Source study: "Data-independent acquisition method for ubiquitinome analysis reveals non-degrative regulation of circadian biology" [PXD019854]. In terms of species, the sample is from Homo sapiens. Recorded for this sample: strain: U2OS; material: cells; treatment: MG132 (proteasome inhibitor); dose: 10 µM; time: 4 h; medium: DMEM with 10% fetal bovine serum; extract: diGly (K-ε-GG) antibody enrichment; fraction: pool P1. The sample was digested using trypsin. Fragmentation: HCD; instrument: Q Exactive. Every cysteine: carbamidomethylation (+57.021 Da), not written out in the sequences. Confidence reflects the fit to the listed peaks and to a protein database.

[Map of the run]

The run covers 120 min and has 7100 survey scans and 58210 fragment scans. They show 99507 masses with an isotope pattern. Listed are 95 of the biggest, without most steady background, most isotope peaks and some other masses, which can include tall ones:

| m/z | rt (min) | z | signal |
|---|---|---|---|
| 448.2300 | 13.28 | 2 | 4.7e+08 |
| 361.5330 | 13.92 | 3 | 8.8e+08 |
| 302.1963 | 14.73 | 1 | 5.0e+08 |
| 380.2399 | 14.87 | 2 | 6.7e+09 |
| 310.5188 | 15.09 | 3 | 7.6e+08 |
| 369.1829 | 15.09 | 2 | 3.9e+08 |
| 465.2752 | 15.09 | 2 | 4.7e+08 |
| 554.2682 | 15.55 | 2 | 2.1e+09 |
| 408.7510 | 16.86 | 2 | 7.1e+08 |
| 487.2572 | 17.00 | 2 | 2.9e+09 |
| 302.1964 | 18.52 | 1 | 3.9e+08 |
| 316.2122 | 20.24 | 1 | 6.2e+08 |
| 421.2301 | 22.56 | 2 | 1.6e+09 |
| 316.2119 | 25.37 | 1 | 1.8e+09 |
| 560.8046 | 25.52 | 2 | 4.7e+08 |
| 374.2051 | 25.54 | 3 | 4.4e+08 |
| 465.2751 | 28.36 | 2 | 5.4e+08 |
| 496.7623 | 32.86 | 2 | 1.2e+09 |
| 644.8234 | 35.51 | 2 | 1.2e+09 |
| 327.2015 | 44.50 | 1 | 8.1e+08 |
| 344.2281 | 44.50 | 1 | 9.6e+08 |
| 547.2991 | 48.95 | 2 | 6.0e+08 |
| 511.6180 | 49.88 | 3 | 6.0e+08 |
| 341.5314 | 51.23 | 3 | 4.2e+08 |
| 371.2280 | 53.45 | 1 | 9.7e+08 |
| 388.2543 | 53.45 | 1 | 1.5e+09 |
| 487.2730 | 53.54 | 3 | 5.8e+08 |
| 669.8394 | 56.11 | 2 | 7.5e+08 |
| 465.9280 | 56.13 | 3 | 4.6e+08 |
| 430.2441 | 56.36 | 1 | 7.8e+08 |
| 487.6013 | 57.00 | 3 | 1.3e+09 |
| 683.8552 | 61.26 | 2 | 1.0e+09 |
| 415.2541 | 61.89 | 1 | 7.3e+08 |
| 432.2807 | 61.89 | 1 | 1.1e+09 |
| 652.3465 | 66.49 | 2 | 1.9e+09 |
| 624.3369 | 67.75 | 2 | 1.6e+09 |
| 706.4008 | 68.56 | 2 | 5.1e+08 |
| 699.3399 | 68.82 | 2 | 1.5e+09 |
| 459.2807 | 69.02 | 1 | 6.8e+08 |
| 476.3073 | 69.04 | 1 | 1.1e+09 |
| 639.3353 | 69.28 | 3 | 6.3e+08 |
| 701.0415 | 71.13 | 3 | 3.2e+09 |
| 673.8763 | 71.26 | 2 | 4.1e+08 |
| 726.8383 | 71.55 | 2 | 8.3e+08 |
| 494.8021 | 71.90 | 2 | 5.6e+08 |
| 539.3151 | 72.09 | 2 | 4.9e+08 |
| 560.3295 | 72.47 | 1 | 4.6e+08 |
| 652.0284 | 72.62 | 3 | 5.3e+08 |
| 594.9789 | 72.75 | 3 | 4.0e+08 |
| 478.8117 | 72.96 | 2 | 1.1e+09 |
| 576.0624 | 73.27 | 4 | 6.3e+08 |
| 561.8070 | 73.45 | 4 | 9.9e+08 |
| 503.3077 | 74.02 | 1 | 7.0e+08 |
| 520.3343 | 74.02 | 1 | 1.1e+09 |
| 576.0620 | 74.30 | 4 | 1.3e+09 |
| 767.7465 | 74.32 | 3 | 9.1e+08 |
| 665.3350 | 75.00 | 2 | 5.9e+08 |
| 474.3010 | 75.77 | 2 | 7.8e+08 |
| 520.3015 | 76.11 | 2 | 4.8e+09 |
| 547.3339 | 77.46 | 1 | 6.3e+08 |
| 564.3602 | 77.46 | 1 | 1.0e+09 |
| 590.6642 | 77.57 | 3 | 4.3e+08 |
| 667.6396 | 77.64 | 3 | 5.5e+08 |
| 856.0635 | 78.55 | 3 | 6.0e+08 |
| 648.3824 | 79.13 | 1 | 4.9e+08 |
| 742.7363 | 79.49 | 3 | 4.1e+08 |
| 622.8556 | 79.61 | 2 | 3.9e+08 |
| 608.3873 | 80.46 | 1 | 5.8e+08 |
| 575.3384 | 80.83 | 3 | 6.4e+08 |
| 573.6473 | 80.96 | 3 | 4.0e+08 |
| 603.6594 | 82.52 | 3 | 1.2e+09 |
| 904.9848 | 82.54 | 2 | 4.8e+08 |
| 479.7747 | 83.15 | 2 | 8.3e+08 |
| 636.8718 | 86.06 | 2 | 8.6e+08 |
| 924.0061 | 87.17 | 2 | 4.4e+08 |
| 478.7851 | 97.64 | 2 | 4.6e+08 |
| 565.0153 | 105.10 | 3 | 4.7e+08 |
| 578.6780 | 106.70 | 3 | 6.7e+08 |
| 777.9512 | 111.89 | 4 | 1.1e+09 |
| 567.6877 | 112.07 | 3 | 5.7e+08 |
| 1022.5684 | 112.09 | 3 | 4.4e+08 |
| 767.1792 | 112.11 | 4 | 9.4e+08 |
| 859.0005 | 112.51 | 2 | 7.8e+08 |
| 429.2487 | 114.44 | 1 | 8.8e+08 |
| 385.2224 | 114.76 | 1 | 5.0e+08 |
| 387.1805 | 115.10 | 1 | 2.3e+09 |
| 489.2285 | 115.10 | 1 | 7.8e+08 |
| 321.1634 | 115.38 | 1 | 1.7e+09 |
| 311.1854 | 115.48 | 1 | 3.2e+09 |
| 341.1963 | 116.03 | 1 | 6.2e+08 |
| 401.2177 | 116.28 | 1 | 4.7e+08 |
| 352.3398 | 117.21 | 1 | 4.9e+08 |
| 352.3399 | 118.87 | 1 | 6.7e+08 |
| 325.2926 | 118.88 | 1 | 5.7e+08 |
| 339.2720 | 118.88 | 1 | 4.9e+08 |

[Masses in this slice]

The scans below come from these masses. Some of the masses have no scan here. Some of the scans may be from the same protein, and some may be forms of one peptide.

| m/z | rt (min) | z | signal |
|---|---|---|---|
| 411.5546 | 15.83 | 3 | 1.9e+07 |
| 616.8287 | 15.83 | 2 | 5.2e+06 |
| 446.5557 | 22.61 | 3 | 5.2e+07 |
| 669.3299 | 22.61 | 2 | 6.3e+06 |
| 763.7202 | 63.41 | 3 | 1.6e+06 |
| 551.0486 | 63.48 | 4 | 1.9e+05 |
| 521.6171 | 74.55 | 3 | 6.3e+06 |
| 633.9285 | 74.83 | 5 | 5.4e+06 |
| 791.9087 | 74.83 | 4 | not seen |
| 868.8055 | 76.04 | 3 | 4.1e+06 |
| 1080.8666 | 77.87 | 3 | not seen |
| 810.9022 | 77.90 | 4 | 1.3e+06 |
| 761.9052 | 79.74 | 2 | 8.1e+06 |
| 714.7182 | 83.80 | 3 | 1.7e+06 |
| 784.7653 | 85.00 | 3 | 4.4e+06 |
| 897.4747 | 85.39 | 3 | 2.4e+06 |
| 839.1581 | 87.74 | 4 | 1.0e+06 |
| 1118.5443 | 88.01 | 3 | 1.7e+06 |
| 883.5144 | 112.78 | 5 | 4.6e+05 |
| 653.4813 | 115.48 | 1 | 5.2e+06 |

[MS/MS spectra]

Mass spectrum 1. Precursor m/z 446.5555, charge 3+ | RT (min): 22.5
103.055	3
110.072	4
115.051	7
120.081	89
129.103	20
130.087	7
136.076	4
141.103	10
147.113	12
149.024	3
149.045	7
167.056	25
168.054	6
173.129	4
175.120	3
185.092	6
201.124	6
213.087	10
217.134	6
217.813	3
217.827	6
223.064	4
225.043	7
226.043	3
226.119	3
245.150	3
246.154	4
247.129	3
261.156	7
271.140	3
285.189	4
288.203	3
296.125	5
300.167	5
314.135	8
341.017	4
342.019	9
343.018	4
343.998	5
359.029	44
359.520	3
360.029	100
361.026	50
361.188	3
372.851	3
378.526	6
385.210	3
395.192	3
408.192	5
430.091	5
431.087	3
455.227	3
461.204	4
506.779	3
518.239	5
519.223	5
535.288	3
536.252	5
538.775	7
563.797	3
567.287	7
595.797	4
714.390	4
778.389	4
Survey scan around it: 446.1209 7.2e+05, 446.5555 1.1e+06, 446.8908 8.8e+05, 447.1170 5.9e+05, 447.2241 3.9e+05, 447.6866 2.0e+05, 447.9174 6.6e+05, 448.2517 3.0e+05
Fragment matches: 120.081 [F immonium] | 129.103 [y1-18] | 130.087 [y1-17] | 147.113 [y1] | 217.134 [a2] | 261.156 [y2] | 296.125 [int PDT-18] | 314.135 [int PDT] | 408.192 [y3] | 461.204 [b4] | 518.239 [y4-18] | 519.223 [y4-17] | 536.252 [y4] | 563.797 [y9-64(2+)] | 595.797 [y9(2+)] | 714.390 [y5-64] | 778.389 [y5]
Call: FPDTVK[+114.0429]QM[+15.9949]NK [99%]
From: BOS complex subunit NOMO2 (NOMO2, Q5JPE7) (or a close relative)

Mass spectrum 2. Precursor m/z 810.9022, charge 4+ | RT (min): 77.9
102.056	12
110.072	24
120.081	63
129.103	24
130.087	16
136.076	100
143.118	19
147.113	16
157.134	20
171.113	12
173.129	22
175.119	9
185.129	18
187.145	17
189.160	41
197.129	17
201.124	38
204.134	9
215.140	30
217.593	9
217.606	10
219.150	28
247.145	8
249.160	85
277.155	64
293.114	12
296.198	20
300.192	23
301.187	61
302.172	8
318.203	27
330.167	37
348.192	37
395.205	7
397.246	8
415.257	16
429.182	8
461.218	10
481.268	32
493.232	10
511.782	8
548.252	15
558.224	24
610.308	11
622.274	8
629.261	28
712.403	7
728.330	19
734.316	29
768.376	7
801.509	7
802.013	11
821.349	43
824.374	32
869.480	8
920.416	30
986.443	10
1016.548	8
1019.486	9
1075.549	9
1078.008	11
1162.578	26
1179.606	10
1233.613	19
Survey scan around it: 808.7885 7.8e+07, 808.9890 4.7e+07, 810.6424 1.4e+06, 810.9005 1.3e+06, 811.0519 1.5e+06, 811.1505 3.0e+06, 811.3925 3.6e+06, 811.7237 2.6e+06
Fragment matches: 102.056 [E immonium] | 120.081 [F immonium] | 129.103 [y1-18] | 130.087 [y1-17] | 136.076 [Y immonium] | 147.113 [y1] | 187.145 [a2] | 197.129 [b2-18] | 204.134 [y2] | 215.140 [b2] | 296.198 [b3-18] | 301.187 [y3] | 302.172 [int TVT] | 397.246 [b4-18] | 415.257 [b4] | 429.182 [int PPSM[+15.9949]] | 461.218 [y4] | 548.252 [y5] | 558.224 [int PPSM[+15.9949]E] | 629.261 [int PPSM[+15.9949]EA] | 734.316 [y7] | 821.349 [y8] | 824.374 [y16(2+)] | 920.416 [y9] | 1019.486 [y10]
Call: ITVTPSSK[+114.0429]ELLFYPPSM[+15.9949]EAVVSGESCPGK [90%]
From: BOS complex subunit NOMO2 (NOMO2, Q5JPE7) (or a close relative)

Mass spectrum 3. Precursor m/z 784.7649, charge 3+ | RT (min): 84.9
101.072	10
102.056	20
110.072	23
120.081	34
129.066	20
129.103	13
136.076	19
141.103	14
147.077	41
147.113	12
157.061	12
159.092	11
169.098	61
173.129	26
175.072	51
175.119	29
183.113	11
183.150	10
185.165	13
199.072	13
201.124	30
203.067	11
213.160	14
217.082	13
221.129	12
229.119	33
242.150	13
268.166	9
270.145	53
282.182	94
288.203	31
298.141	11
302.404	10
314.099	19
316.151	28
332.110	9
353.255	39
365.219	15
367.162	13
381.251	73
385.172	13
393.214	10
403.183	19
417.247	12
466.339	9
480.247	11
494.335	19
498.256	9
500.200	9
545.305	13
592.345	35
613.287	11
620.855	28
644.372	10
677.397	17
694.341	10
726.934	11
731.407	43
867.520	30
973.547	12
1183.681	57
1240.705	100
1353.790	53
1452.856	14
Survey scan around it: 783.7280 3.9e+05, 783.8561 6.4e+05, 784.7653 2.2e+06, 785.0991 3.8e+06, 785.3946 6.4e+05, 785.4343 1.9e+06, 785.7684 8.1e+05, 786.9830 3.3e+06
Fragment matches: 101.072 [Q immonium] | 102.056 [E immonium] | 141.103 [int PA-28] | 147.077 [a2] | 157.061 [b2-18] | 169.098 [int PA] | 173.129 [int SI-28] | 175.072 [b2] | 175.119 [y1] | 183.113 [int SI-18] | 185.165 [int LV-28] | 199.072 [int SE-18] | 201.124 [int SI] | 203.067 [int DS] | 213.160 [int LV] | 217.082 [int SE] | 229.119 [int ID] | 268.166 [int LGP] | 270.145 [b3-18] | 282.182 [int PAL] | 288.203 [y2] | 298.141 [int EPA] | 314.099 [int DSE-18] | 316.151 [int SID] | 332.110 [int DSE] | 381.251 [int PALV] | 385.172 [b4-18] | 403.183 [b4] | 417.247 [y3] | 494.335 [int PALVL] | 545.305 [y4] | 592.345 [y9(2+)] | 620.855 [y10(2+)] | 644.372 [y5] | 677.397 [y11(2+)] | 726.934 [y12(2+)] | 731.407 [y6] | 867.520 [y15(2+)] | 973.547 [y7] | 1183.681 [y9] | 1240.705 [y10] | 1353.790 [y11] | 1452.856 [y12]
Call: SSIDSEPALVLGPLK[+114.0429]SVQELR [99%]
From: BOS complex subunit NOMO2 (NOMO2, Q5JPE7) (or a close relative)

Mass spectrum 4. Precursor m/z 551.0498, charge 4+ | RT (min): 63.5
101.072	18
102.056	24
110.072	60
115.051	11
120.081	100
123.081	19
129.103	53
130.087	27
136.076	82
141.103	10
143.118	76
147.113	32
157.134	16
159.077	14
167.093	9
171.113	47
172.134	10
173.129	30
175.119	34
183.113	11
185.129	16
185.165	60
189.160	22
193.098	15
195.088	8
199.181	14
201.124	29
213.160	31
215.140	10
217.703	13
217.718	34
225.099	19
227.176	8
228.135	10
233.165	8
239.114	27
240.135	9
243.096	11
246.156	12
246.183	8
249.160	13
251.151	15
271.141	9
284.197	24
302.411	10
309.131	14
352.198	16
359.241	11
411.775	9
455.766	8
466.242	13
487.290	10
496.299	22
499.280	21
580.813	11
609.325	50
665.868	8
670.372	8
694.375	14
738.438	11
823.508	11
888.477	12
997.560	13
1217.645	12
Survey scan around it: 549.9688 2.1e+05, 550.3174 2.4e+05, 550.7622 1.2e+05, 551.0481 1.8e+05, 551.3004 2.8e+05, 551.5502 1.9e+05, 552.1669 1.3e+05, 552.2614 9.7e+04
Fragment matches: 110.072 [H immonium] | 136.076 [Y immonium] | 143.118 [a2] | 171.113 [b2] | 175.119 [y1] | 228.135 [int GIG] | 246.156 [y2] | 284.197 [b3] | 359.241 [y3] | 455.766 [y7(2+)] | 496.299 [y4] | 499.280 [y8(2+)] | 580.813 [y9(2+)] | 609.325 [y10(2+)] | 665.868 [y11(2+)] | 694.375 [y12(2+)] | 738.438 [y5] | 997.560 [y8] | 1217.645 [y10]
Call: VAIVTGGTDGIGYSTAK[+114.0429]HLAR [99%]
From: Polyprenol dehydrogenase (DHRSX, Q8N5I4)

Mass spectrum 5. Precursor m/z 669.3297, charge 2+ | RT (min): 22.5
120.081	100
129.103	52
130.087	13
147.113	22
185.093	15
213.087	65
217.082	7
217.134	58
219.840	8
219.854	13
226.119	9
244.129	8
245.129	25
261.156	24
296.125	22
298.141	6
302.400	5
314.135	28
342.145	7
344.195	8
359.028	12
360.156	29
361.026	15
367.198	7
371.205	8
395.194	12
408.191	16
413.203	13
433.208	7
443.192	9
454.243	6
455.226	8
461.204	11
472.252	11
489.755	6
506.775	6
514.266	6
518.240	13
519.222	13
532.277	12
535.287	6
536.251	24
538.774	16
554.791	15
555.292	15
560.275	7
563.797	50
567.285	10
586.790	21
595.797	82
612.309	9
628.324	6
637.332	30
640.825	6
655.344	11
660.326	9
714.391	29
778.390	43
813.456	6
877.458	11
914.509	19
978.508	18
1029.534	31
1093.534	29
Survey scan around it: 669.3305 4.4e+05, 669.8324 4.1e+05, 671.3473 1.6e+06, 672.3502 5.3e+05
Same neutral mass as scan 1, at another charge and at about the same time. The peaks in common include that scan's b4, y1, y2, y3, y4, y5 and y9(2+).
Fragment matches: 120.081 [F immonium] | 129.103 [y1-18] | 130.087 [y1-17] | 147.113 [y1] | 185.093 [int PD-28] | 213.087 [int PD] | 217.082 [int DT] | 217.134 [a2] | 244.129 [y2-17] | 245.129 [b2] | 261.156 [y2] | 296.125 [int PDT-18] | 314.135 [int PDT] | 342.145 [b3-18] | 344.195 [y3-64] | 360.156 [b3] | 371.205 [int K[+114.0429]Q] | 408.191 [y3] | 413.203 [int PDTV] | 433.208 [a4] | 443.192 [b4-18] | 461.204 [b4] | 472.252 [y4-64] | 489.755 [y7(2+)] | 518.240 [y4-18] | 519.222 [y4-17] | 532.277 [a5] | 536.251 [y4] | 560.275 [b5] | 563.797 [y9-64(2+)] | 586.790 [y9-18(2+)] | 595.797 [y9(2+)] | 637.332 [parent-64(2+)] | 655.344 [int PDTVK[+114.0429]] | 660.326 [parent-18(2+)] | 714.391 [y5-64] | 778.390 [y5] | 813.456 [y6-64] | 877.458 [y6] | 914.509 [y7-64] | 978.508 [y7] | 1029.534 [y8-64] | 1093.534 [y8]
Call: FPDTVK[+114.0429]QM[+15.9949]NK [99%]
From: BOS complex subunit NOMO2 (NOMO2, Q5JPE7) (or a close relative)

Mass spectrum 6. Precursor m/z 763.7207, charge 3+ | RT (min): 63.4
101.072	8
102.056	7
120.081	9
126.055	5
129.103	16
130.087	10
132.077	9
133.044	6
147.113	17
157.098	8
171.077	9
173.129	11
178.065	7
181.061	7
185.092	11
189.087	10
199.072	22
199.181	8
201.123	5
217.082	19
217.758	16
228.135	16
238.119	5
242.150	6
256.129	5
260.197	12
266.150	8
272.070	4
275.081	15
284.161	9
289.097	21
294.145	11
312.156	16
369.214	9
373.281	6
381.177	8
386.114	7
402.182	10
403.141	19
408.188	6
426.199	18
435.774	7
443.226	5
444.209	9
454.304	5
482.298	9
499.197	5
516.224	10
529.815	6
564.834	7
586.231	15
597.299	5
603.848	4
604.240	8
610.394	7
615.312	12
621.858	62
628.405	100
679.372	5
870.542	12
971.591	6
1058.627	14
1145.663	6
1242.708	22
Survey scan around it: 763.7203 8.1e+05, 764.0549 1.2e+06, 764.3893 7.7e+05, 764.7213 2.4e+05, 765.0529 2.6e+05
Fragment matches: 101.072 [Q immonium] | 102.056 [a1] | 129.103 [y1-18] | 130.087 [y1-17] | 133.044 [C(cam) immonium] | 147.113 [y1] | 157.098 [int PS-28] | 173.129 [int SI-28] | 185.092 [int PS] | 189.087 [a2] | 199.072 [b2-18] | 201.123 [int SI] | 217.082 [b2] | 228.135 [int IN] | 238.119 [int PGT-18] | 242.150 [int QL] | 256.129 [int PGT] | 260.197 [y2] | 275.081 [int NC] | 289.097 [int CQ] | 312.156 [b3-18] | 369.214 [int PGTL] | 373.281 [y3] | 402.182 [int CQL] | 403.141 [int NCQ] | 426.199 [b4-18] | 435.774 [y7(2+)] | 444.209 [b4] | 482.298 [int PGTLL] | 516.224 [int INCQ] | 529.815 [y9(2+)] | 586.231 [b5-18] | 604.240 [b5] | 610.394 [y6-18] | 615.312 [int PSSTK[+114.0429]] | 621.858 [y11(2+)] | 628.405 [y6] | 679.372 [y12(2+)] | 870.542 [y7] | 971.591 [y8] | 1058.627 [y9] | 1145.663 [y10] | 1242.708 [y11]
Call: ESINCQLSDPSSTK[+114.0429]PGTLLK [99%]
From: Tripartite motif-containing protein 14 (TRIM14, Q14142)

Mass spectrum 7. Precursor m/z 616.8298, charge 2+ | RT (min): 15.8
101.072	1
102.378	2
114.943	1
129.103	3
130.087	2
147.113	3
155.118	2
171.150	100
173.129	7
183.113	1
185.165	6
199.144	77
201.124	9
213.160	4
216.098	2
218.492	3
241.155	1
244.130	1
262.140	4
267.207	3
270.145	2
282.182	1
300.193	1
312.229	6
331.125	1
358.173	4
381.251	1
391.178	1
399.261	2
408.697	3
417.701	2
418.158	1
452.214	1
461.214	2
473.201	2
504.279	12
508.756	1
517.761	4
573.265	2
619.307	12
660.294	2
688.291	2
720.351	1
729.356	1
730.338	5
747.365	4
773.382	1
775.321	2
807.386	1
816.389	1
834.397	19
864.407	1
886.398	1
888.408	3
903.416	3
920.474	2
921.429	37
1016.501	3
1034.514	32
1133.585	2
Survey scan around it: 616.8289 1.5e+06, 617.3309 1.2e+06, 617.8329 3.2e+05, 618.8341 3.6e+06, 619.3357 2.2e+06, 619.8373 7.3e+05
Fragment matches: 101.072 [Q immonium] | 129.103 [y1-18] | 130.087 [y1-17] | 147.113 [y1] | 171.150 [a2] | 173.129 [int LS-28] | 183.113 [int LS-18] | 185.165 [int VL-28] | 199.144 [b2] | 201.124 [int LS] | 213.160 [int VL] | 216.098 [int SQ] | 244.130 [y2-18] | 262.140 [y2] | 282.182 [int VLS-18] | 300.193 [int VLS] | 312.229 [b3] | 331.125 [int SQD] | 358.173 [int DK[+114.0429]] | 381.251 [b4-18] | 399.261 [b4] | 408.697 [y6-18(2+)] | 417.701 [y6(2+)] | 418.158 [int SSQD] | 452.214 [y7-18(2+)] | 461.214 [y7(2+)] | 473.201 [int DK[+114.0429]D] | 504.279 [y3] | 508.756 [y8-18(2+)] | 517.761 [y8(2+)] | 573.265 [int SQDK[+114.0429]] | 619.307 [y4] | 729.356 [y5-18] | 730.338 [y5-17] | 747.365 [y5] | 816.389 [y6-18] | 834.397 [y6] | 903.416 [y7-18] | 921.429 [y7] | 1016.501 [y8-18] | 1034.514 [y8] | 1133.585 [y9]
Call: VVLSSQDK[+114.0429]DK [99%]
From: BOS complex subunit NOMO2 (NOMO2, Q5JPE7) (or a close relative)

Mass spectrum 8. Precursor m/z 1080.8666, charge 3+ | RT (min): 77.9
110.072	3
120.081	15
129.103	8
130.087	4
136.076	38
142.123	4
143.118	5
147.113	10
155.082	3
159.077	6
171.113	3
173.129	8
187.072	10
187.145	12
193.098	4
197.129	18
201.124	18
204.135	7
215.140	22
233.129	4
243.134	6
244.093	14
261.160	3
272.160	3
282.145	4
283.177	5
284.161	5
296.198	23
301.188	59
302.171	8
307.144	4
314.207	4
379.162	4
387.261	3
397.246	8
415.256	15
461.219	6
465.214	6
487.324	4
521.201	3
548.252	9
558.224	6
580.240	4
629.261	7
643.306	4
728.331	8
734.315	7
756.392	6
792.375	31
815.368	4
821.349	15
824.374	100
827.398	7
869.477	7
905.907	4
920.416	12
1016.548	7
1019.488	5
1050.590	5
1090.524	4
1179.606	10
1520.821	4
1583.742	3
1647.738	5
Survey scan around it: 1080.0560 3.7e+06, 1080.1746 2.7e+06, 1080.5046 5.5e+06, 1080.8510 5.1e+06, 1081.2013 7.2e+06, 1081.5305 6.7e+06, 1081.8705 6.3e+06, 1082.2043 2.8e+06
Same neutral mass as scan 2, at another charge and at about the same time. Shared peaks include scan 2's y3, y4, y5, y7, y8, y9, y10 and y16(2+).
Fragment matches: 120.081 [F immonium] | 129.103 [y1-18] | 130.087 [y1-17] | 136.076 [Y immonium] | 143.118 [int AV-28] | 147.113 [y1] | 155.082 [int PG] | 159.077 [int GE-28] | 171.113 [int AV] | 173.129 [int TV-28] | 187.072 [int GE] | 187.145 [a2] | 197.129 [b2-18] | 201.124 [int TV] | 204.135 [y2] | 215.140 [b2] | 243.134 [int EL] | 261.160 [int LF] | 282.145 [int PPS] | 283.177 [y3-18] | 284.161 [y3-17] | 296.198 [b3-18] | 301.188 [y3] | 302.171 [int TVT] | 314.207 [b3] | 387.261 [a4] | 397.246 [b4-18] | 415.256 [b4] | 461.219 [y4] | 548.252 [y5] | 558.224 [int PPSM[+15.9949]E] | 629.261 [int PPSM[+15.9949]EA] | 643.306 [int PSSK[+114.0429]E] | 734.315 [y7] | 756.392 [int PSSK[+114.0429]EL] | 792.375 [y16-64(2+)] | 815.368 [y16-18(2+)] | 821.349 [y8] | 824.374 [y16(2+)] | 905.907 [y17(2+)] | 920.416 [y9] | 1019.488 [y10] | 1090.524 [y11] | 1583.742 [y16-64] | 1647.738 [y16]
Call: ITVTPSSK[+114.0429]ELLFYPPSM[+15.9949]EAVVSGESCPGK [99%]
From: BOS complex subunit NOMO2 (NOMO2, Q5JPE7) (or a close relative)

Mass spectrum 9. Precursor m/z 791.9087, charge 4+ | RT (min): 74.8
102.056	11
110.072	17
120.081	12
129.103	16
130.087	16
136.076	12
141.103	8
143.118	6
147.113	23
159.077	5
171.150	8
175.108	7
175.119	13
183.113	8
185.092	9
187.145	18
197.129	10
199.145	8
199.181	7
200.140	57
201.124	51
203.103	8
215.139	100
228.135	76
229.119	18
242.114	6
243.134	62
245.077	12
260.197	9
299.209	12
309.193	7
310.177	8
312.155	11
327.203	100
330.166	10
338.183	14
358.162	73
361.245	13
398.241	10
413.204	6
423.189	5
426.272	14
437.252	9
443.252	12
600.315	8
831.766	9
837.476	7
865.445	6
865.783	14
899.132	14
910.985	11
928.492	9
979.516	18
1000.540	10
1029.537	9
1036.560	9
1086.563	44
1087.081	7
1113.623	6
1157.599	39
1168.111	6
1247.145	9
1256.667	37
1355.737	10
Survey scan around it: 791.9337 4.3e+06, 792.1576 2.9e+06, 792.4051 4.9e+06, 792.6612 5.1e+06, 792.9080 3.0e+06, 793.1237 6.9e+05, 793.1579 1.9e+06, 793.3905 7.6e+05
Fragment matches: 102.056 [E immonium] | 110.072 [H immonium] | 120.081 [F immonium] | 129.103 [y1-18] | 130.087 [y1-17] | 136.076 [Y immonium] | 147.113 [y1] | 215.139 [a2] | 243.134 [b2] | 260.197 [y2] | 312.155 [int ETV-18] | 330.166 [int ETV] | 361.245 [y3] | 423.189 [int TGTY] | 831.766 [y20(3+)] | 837.476 [y7] | 865.445 [y21(3+)] | 865.783 [y21(3+) iso1] | 899.132 [y22(3+)] | 910.985 [y14(2+)] | 979.516 [y15(2+)] | 1000.540 [y8] | 1113.623 [y9] | 1168.111 [y18(2+)] | 1247.145 [y20(2+)]
Call: LENITTGTYTIHAQK[+114.0429]EHLYFETVTIK [90%]
From: BOS complex subunit NOMO2 (NOMO2, Q5JPE7) (or a close relative)

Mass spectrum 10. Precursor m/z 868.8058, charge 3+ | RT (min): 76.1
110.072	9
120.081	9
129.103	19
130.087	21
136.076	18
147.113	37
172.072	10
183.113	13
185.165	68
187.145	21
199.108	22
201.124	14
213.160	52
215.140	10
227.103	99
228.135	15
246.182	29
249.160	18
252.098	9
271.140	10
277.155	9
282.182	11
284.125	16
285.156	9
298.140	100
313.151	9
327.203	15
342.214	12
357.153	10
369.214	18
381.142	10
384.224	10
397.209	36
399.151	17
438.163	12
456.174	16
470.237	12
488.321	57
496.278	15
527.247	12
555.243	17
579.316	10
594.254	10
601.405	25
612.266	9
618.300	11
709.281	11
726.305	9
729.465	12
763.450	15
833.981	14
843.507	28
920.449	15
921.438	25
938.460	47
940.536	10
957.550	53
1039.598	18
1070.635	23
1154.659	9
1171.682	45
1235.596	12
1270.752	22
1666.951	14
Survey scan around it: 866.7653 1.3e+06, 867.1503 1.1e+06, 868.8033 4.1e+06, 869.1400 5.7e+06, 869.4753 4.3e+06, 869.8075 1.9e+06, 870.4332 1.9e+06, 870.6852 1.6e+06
Fragment matches: 129.103 [y1-18] | 130.087 [y1-17] | 147.113 [y1] | 172.072 [int NG] | 183.113 [int VT-18] | 185.165 [a2] | 187.145 [int TL-28] | 199.108 [int PE-28] | 201.124 [int VT] | 213.160 [b2] | 215.140 [int TL] | 227.103 [int PE] | 228.135 [int LN] | 246.182 [y2] | 284.125 [int GPE] | 285.156 [int LNG] | 298.140 [int PEA] | 327.203 [b3] | 342.214 [int K[+114.0429]V] | 357.153 [int NNQ] | 384.224 [b4] | 397.209 [int VPEA] | 399.151 [int PEGD] | 456.174 [int PEGDG] | 470.237 [int LNNQ] | 488.321 [y3] | 496.278 [int PEAVV] | 555.243 [int PEGDGV] | 601.405 [y4] | 729.465 [y5] | 833.981 [y14(2+)] | 843.507 [y6] | 920.449 [b10-18] | 921.438 [b10-17] | 938.460 [b10] | 957.550 [y7] | 1070.635 [y8] | 1154.659 [y9-17] | 1171.682 [y9] | 1235.596 [b13] | 1270.752 [y10] | 1666.951 [y14]
Call: VLNGPEGDGVPEAVVTLNNQIK[+114.0429]VK [99%]
From: BOS complex subunit NOMO2 (NOMO2, Q5JPE7) (or a close relative)

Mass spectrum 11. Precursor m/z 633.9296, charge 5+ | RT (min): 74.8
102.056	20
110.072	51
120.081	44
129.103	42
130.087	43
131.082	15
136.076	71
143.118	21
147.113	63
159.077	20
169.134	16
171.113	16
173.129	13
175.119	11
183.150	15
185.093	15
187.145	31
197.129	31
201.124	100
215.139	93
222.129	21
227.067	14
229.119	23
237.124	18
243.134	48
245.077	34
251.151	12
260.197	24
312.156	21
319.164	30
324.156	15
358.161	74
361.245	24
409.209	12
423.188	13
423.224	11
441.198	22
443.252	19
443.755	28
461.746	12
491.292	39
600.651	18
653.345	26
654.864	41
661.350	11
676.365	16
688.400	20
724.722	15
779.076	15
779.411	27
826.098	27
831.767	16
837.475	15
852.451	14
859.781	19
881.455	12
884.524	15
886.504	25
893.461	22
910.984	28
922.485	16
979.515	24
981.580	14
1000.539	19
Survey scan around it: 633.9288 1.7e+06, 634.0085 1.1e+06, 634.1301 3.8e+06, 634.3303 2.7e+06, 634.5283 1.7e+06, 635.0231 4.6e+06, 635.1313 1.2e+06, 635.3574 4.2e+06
Compared with scan 9, this peptide measures about 1.01 Da heavier. The peaks in common include scan 9's y1, y2, y3, y7, y8, y14(2+), y15(2+) and y20(3+).
Fragment matches: 102.056 [E immonium] | 110.072 [H immonium] | 120.081 [F immonium] | 129.103 [y1-18] | 130.087 [y1-17] | 131.082 [int TG-28] | 136.076 [Y immonium] | 147.113 [y1] | 159.077 [int TG] | 173.129 [int TV-28] | 201.124 [int TV] | 215.139 [a2] | 227.067 [int EN[+0.9840]-18] | 229.119 [int N[+0.9840]I] | 243.134 [b2] | 245.077 [int EN[+0.9840]] | 251.151 [int IH] | 260.197 [y2] | 358.161 [b3] | 361.245 [y3] | 423.188 [int TGTY] | 653.345 [y15(3+)] | 724.722 [y17(3+)] | 779.076 [y18(3+)] | 779.411 [y18(3+) iso1] | 831.767 [y20(3+)] | 837.475 [y7] | 910.984 [y14(2+)] | 979.515 [y15(2+)] | 1000.539 [y8]
Call: LEN[+0.9840]ITTGTYTIHAQK[+114.0429]EHLYFETVTIK [90%]
From: BOS complex subunit NOMO2 (NOMO2, Q5JPE7) (or a close relative)

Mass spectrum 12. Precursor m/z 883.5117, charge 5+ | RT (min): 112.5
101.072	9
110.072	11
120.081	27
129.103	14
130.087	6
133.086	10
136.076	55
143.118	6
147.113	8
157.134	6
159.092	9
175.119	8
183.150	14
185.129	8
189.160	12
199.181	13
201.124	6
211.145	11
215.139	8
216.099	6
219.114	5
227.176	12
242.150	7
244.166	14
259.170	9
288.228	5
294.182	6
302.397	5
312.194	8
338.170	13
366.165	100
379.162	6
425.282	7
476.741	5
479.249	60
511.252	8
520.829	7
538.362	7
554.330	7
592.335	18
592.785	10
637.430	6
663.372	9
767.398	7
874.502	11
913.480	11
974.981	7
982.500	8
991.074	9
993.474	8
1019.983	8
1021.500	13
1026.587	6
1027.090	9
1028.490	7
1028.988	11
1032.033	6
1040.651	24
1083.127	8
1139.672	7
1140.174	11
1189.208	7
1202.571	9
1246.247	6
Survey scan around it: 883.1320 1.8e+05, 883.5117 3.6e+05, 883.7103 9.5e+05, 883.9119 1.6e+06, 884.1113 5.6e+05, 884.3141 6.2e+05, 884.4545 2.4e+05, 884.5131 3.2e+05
Fragment matches: 101.072 [Q immonium] | 110.072 [H immonium] | 136.076 [Y immonium] | 175.119 [y1] | 183.150 [a2] | 211.145 [b2] | 242.150 [int LAG] | 312.194 [a3] | 520.829 [y9(2+)] | 538.362 [int PLTLL] | 637.430 [int PLTLLV] | 767.398 [b7] | 991.074 [y17(2+)] | 1021.500 [b10-18] | 1026.587 [y18(2+)] | 1027.090 [y18(2+) iso1] | 1040.651 [y9] | 1083.127 [y19(2+)] | 1139.672 [y20(2+)] | 1140.174 [y20(2+) iso1] | 1189.208 [y21(2+)] | 1202.571 [b11]
Call: LPEQDIAQGSYIALPLTLLVLLAGYNHDKLIPLLLQLTSR [90%]
From: BOS complex subunit NOMO2 (NOMO2, Q5JPE7) (or a close relative)

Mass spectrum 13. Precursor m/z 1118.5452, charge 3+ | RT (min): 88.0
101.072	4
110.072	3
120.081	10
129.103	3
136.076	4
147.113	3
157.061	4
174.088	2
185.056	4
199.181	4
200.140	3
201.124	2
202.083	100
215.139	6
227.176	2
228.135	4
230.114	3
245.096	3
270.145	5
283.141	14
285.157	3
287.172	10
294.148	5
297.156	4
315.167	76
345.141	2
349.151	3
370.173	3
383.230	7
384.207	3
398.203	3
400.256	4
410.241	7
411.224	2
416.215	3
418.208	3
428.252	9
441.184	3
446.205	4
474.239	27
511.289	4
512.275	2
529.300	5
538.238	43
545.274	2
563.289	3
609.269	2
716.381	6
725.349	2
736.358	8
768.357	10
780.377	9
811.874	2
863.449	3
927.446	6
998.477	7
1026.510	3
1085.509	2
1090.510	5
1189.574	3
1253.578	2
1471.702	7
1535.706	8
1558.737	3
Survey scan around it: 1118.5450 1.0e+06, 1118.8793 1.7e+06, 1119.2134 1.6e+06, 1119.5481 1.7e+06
Fragment matches: 101.072 [Q immonium] | 120.081 [F immonium] | 129.103 [y1-18] | 136.076 [Y immonium] | 147.113 [y1] | 174.088 [a2] | 185.056 [b2-17] | 199.181 [int LL-28] | 200.140 [int NL-28] | 201.124 [int LS] | 202.083 [b2] | 215.139 [int LT] | 227.176 [int LL] | 228.135 [int NL] | 230.114 [int TQ] | 245.096 [int PM[+15.9949]] | 283.141 [int PGQ] | 285.157 [int NGI] | 287.172 [a3] | 294.148 [y2] | 297.156 [b3-18] | 315.167 [b3] | 345.141 [int TQD] | 349.151 [int FSN] | 370.173 [int SPGQ] | 400.256 [a4] | 410.241 [b4-18] | 411.224 [b4-17] | 428.252 [b4] | 441.184 [y3] | 446.205 [int PGQY] | 474.239 [y4-64] | 511.289 [b5-18] | 512.275 [b5-17] | 529.300 [b5] | 538.238 [y4] | 609.269 [int PGQYY] | 716.381 [y5-64] | 736.358 [y11-64(2+)] | 768.357 [y11(2+)] | 780.377 [y5] | 811.874 [y12(2+)] | 863.449 [y6-64] | 927.446 [y6] | 1026.510 [y7-64] | 1090.510 [y7] | 1189.574 [y8-64] | 1253.578 [y8] | 1471.702 [y11-64] | 1535.706 [y11] | 1558.737 [y12-64]
Call: SNLLTQDNGILTFSNLSPGQYYFK[+114.0429]PM[+15.9949]M[+15.9949]K [99%]
From: BOS complex subunit NOMO2 (NOMO2, Q5JPE7) (or a close relative)

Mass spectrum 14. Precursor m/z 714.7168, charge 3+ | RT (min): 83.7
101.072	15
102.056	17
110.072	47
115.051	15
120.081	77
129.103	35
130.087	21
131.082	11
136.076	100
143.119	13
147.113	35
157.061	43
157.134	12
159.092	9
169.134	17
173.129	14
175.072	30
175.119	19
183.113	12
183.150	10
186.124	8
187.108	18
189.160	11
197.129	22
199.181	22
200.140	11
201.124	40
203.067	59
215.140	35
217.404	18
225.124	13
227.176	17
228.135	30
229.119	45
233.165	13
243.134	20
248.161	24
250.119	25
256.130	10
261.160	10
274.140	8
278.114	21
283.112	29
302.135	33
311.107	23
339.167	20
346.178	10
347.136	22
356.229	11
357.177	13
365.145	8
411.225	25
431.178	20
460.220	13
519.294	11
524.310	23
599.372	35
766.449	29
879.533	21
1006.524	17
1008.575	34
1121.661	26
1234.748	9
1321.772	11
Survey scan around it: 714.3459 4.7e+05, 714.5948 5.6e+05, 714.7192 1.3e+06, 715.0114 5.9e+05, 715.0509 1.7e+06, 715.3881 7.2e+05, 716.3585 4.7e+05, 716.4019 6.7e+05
Fragment matches: 102.056 [E immonium] | 129.103 [y1-18] | 130.087 [y1-17] | 136.076 [Y immonium] | 147.113 [y1] | 175.072 [a2] | 203.067 [b2] | 248.161 [y2] | 274.140 [a3] | 302.135 [b3] | 339.167 [int EIN-18] | 347.136 [int NYS-18] | 357.177 [int EIN] | 365.145 [int NYS] | 411.225 [y3] | 431.178 [b4] | 519.294 [int K[+114.0429]LY] | 524.310 [y4] | 766.449 [y5] | 879.533 [y6] | 1008.575 [y7] | 1121.661 [y8] | 1234.748 [y9] | 1321.772 [y10]
Call: SDVEINYSLIEIK[+114.0429]LYTK [99%]
From: BOS complex subunit NOMO2 (NOMO2, Q5JPE7) (or a close relative)

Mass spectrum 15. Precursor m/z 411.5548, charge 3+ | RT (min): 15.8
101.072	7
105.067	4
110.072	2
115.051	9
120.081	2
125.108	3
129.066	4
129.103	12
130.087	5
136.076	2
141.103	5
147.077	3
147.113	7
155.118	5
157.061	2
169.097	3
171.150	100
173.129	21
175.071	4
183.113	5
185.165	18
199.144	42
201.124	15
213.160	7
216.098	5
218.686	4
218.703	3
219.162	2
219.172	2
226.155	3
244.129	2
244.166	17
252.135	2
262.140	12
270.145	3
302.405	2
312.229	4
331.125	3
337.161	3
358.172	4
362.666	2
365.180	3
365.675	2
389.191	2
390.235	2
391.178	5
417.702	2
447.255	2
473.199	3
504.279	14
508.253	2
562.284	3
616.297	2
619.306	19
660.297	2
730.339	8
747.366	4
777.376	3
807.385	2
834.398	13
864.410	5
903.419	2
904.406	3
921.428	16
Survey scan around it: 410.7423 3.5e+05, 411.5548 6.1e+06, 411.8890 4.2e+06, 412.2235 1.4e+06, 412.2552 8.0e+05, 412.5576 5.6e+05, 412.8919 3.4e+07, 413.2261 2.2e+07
Same neutral mass as scan 7, at another charge and at about the same time. The peaks in common include that scan's y1, y2, y3, y4, y5, y6, y6(2+) and y7.
Fragment matches: 101.072 [Q immonium] | 129.103 [y1-18] | 130.087 [y1-17] | 147.077 [int SS-28] | 147.113 [y1] | 157.061 [int SS-18] | 171.150 [a2] | 173.129 [int LS-28] | 175.071 [int SS] | 183.113 [int LS-18] | 185.165 [int VL-28] | 199.144 [b2] | 201.124 [int LS] | 213.160 [int VL] | 216.098 [int SQ] | 244.129 [y2-18] | 262.140 [y2] | 312.229 [b3] | 331.125 [int SQD] | 358.172 [int DK[+114.0429]] | 365.180 [y5-18(2+)] | 365.675 [y5-17(2+)] | 417.702 [y6(2+)] | 473.199 [int DK[+114.0429]D] | 504.279 [y3] | 619.306 [y4] | 730.339 [y5-17] | 747.366 [y5] | 834.398 [y6] | 903.419 [y7-18] | 904.406 [y7-17] | 921.428 [y7]
Call: VVLSSQDK[+114.0429]DK [99%]
From: BOS complex subunit NOMO2 (NOMO2, Q5JPE7) (or a close relative)

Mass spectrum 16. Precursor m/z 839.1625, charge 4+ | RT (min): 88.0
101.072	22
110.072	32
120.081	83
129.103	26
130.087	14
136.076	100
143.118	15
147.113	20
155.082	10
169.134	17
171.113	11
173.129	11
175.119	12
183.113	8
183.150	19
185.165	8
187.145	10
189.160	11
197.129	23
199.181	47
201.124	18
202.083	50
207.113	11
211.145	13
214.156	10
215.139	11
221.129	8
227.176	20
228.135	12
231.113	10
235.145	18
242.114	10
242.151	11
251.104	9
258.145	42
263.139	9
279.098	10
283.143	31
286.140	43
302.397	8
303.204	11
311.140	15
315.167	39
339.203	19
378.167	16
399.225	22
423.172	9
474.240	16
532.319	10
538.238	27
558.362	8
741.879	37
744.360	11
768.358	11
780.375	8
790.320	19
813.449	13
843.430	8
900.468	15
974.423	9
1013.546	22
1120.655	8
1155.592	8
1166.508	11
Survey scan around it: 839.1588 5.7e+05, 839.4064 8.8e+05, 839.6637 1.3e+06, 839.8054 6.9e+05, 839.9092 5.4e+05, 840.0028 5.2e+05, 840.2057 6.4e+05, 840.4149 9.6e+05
Same neutral mass as scan 13, at another charge and at about the same time. Recurring here: that scan's b2, b3, y1, y4, y5 and y11(2+).
Fragment matches: 101.072 [Q immonium] | 120.081 [F immonium] | 129.103 [y1-18] | 130.087 [y1-17] | 136.076 [Y immonium] | 147.113 [y1] | 202.083 [b2] | 242.114 [int SPG] | 283.143 [int PGQ] | 315.167 [b3] | 423.172 [y3-18] | 474.240 [y4-64] | 538.238 [y4] | 768.358 [y11(2+)] | 780.375 [y5]
Call: SNLLTQDNGILTFSNLSPGQYYFK[+114.0429]PM[+15.9949]M[+15.9949]K [60%] / anything else [40%]
From: BOS complex subunit NOMO2 (NOMO2, Q5JPE7) (or a close relative), if the peptide is right

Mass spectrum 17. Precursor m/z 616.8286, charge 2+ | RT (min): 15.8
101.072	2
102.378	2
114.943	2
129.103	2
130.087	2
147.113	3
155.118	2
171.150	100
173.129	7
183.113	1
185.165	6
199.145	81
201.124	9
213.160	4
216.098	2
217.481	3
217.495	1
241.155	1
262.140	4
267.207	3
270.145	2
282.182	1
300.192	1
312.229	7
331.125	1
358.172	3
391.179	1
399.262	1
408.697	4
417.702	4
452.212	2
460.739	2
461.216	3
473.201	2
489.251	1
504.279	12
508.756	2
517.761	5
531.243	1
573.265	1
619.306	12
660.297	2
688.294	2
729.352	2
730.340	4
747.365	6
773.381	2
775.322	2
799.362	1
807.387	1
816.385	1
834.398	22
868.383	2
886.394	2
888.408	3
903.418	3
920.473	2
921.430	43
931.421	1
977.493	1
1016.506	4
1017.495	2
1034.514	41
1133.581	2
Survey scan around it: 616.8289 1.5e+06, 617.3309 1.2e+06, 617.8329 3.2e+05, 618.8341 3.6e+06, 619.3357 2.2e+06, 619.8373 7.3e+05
The same neutral mass as scan 15, at another charge and at about the same time. The peaks in common include scan 15's y1, y2, y3, y4, y5, y6, y6(2+) and y7.
Fragment matches: 101.072 [Q immonium] | 129.103 [y1-18] | 130.087 [y1-17] | 147.113 [y1] | 171.150 [a2] | 173.129 [int LS-28] | 183.113 [int LS-18] | 185.165 [int VL-28] | 199.145 [b2] | 201.124 [int LS] | 213.160 [int VL] | 216.098 [int SQ] | 262.140 [y2] | 282.182 [int VLS-18] | 300.192 [int VLS] | 312.229 [b3] | 331.125 [int SQD] | 358.172 [int DK[+114.0429]] | 399.262 [b4] | 408.697 [y6-18(2+)] | 417.702 [y6(2+)] | 452.212 [y7-18(2+)] | 461.216 [y7(2+)] | 473.201 [int DK[+114.0429]D] | 504.279 [y3] | 508.756 [y8-18(2+)] | 517.761 [y8(2+)] | 573.265 [int SQDK[+114.0429]] | 619.306 [y4] | 729.352 [y5-18] | 730.340 [y5-17] | 747.365 [y5] | 816.385 [y6-18] | 834.398 [y6] | 903.418 [y7-18] | 921.430 [y7] | 1016.506 [y8-18] | 1017.495 [y8-17] | 1034.514 [y8] | 1133.581 [y9]
Call: VVLSSQDK[+114.0429]DK [99%]
From: BOS complex subunit NOMO2 (NOMO2, Q5JPE7) (or a close relative)

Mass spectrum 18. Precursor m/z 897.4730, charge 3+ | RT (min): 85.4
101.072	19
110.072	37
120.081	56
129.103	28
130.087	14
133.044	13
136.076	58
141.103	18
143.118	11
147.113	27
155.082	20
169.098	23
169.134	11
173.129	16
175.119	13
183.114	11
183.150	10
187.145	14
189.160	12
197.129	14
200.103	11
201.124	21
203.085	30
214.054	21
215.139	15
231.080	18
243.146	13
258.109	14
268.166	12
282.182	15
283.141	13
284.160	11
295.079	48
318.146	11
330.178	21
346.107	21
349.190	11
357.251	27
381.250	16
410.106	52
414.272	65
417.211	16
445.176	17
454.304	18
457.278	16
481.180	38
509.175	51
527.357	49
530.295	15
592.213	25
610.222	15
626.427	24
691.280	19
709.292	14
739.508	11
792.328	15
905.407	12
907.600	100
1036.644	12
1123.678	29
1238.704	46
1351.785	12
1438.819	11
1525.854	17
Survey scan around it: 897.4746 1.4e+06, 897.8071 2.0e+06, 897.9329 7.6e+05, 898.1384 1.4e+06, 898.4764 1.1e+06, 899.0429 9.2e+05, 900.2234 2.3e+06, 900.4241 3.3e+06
Fragment matches: 129.103 [y1-18] | 130.087 [y1-17] | 141.103 [int PA-28] | 147.113 [y1] | 155.082 [int GP] | 169.098 [int PA] | 173.129 [int VT-28] | 183.114 [int VT-18] | 187.145 [int TI-28] | 197.129 [int TI-18] | 201.124 [int VT] | 215.139 [int TI] | 231.080 [b2-64] | 268.166 [int LGP] | 282.182 [int PAL] | 295.079 [b2] | 330.178 [int K[+114.0429]S] | 346.107 [b3-64] | 357.251 [y3] | 381.250 [int PALV] | 410.106 [b3] | 414.272 [y4] | 417.211 [int K[+114.0429]SS] | 445.176 [b4-64] | 454.304 [y9(2+)] | 457.278 [int TIK[+114.0429]] | 481.180 [a4] | 509.175 [b4] | 527.357 [y5] | 530.295 [int IK[+114.0429]SS] | 592.213 [b5-18] | 610.222 [b5] | 626.427 [y6] | 691.280 [b6-18] | 709.292 [b6] | 739.508 [y7] | 792.328 [b7-18] | 905.407 [b8-18] | 907.600 [y9] | 1036.644 [y10] | 1123.678 [y11] | 1238.704 [y12] | 1351.785 [y13] | 1438.819 [y14] | 1525.854 [y15]
Call: M[+15.9949]M[+15.9949]DVTVTIK[+114.0429]SSIDSEPALVLGPLK [99%]
From: BOS complex subunit NOMO2 (NOMO2, Q5JPE7) (or a close relative)

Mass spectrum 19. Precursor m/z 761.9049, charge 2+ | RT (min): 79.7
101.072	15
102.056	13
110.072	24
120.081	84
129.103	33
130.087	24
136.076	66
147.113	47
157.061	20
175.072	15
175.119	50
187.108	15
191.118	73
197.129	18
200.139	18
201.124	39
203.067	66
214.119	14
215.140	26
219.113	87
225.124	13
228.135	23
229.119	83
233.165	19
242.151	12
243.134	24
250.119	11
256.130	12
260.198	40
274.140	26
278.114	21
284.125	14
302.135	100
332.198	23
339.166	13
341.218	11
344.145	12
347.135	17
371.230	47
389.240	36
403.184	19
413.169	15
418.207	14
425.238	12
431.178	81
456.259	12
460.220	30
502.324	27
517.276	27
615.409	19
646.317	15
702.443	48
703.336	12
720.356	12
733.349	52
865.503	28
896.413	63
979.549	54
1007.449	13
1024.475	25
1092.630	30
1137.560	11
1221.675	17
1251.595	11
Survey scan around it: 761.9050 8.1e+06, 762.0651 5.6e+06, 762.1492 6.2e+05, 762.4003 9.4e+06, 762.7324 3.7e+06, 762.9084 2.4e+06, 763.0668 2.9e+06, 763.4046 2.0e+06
Relative to scan 14, this peptide measures about 619.33 Da lighter. Recurring here: that scan's b2, b3, b4 and y1. Shifted by that mass: scan 14's y6 to 260.198 (y2 here), y7 to 389.240 (y3 here), y8 to 502.324 (y4 here), y9 to 615.409 (y5 here), y10 to 702.443 (y6 here).
Fragment matches: 102.056 [E immonium] | 129.103 [y1-18] | 130.087 [y1-17] | 136.076 [Y immonium] | 147.113 [y1] | 175.072 [a2] | 200.139 [int IN-28] | 201.124 [int SL] | 203.067 [b2] | 215.140 [int EI-28] | 225.124 [int EI-18] | 228.135 [int IN] | 229.119 [int VE] | 243.134 [int EI] | 250.119 [int NY-28] | 260.198 [y2] | 274.140 [a3] | 278.114 [int NY] | 284.125 [b3-18] | 302.135 [b3] | 344.145 [int DVE] | 371.230 [y3-18] | 389.240 [y3] | 403.184 [a4] | 413.169 [b4-18] | 431.178 [b4] | 502.324 [y4] | 615.409 [y5] | 702.443 [y6] | 865.503 [y7] | 979.549 [y8] | 1092.630 [y9] | 1221.675 [y10]
Call: SDVEINYSLIEIK [99%]
From: BOS complex subunit NOMO2 (NOMO2, Q5JPE7) (or a close relative)

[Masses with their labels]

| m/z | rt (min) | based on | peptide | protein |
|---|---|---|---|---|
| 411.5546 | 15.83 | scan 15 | VVLSSQDK[+114.0429]DK | NOMO2 (or a close relative) |
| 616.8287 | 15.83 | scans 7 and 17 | VVLSSQDK[+114.0429]DK | NOMO2 (or a close relative) |
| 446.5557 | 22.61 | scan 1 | FPDTVK[+114.0429]QM[+15.9949]NK | NOMO2 (or a close relative) |
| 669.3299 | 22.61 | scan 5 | FPDTVK[+114.0429]QM[+15.9949]NK | NOMO2 (or a close relative) |
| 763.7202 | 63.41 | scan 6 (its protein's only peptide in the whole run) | ESINCQLSDPSSTK[+114.0429]PGTLLK | TRIM14 (rests on one peptide) |
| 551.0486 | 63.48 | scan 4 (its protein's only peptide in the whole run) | VAIVTGGTDGIGYSTAK[+114.0429]HLAR | DHRSX (rests on one peptide) |
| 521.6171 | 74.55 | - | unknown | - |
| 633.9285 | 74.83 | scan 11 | LEN[+0.9840]ITTGTYTIHAQK[+114.0429]EHLYFETVTIK | NOMO2 (or a close relative) |
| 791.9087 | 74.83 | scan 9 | LENITTGTYTIHAQK[+114.0429]EHLYFETVTIK | NOMO2 (or a close relative) |
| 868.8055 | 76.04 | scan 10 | VLNGPEGDGVPEAVVTLNNQIK[+114.0429]VK | NOMO2 (or a close relative) |
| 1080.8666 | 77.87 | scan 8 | ITVTPSSK[+114.0429]ELLFYPPSM[+15.9949]EAVVSGESCPGK | NOMO2 (or a close relative) |
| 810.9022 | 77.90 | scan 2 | ITVTPSSK[+114.0429]ELLFYPPSM[+15.9949]EAVVSGESCPGK | NOMO2 (or a close relative) |
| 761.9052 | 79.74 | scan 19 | SDVEINYSLIEIK | NOMO2 (or a close relative) |
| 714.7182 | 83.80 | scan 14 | SDVEINYSLIEIK[+114.0429]LYTK | NOMO2 (or a close relative) |
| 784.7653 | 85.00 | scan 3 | SSIDSEPALVLGPLK[+114.0429]SVQELR | NOMO2 (or a close relative) |
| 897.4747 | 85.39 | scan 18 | M[+15.9949]M[+15.9949]DVTVTIK[+114.0429]SSIDSEPALVLGPLK | NOMO2 (or a close relative) |
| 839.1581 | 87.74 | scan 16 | SNLLTQDNGILTFSNLSPGQYYFK[+114.0429]PM[+15.9949]M[+15.9949]K (uncertain) | NOMO2 (or a close relative), if the peptide is right |
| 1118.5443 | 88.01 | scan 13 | SNLLTQDNGILTFSNLSPGQYYFK[+114.0429]PM[+15.9949]M[+15.9949]K | NOMO2 (or a close relative) |
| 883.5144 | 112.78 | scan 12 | LPEQDIAQGSYIALPLTLLVLLAGYNHDKLIPLLLQLTSR | NOMO2 (or a close relative) |
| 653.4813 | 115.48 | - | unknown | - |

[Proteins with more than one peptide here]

- Scans 1, 2, 3, 5, 7, 8, 9, 10, 11, 12, 13, 14, 15, 17, 18 and 19: 11 peptides of BOS complex subunit NOMO2 (NOMO2, Q5JPE7). These scans cover residues 45-61, 335-358, 367-392, 419-428, 431-440, 677-706, 763-791, 904-931 and 1151-1190 of its 1267 residues. Each could also come from a close relative. Scan 16 may belong here too.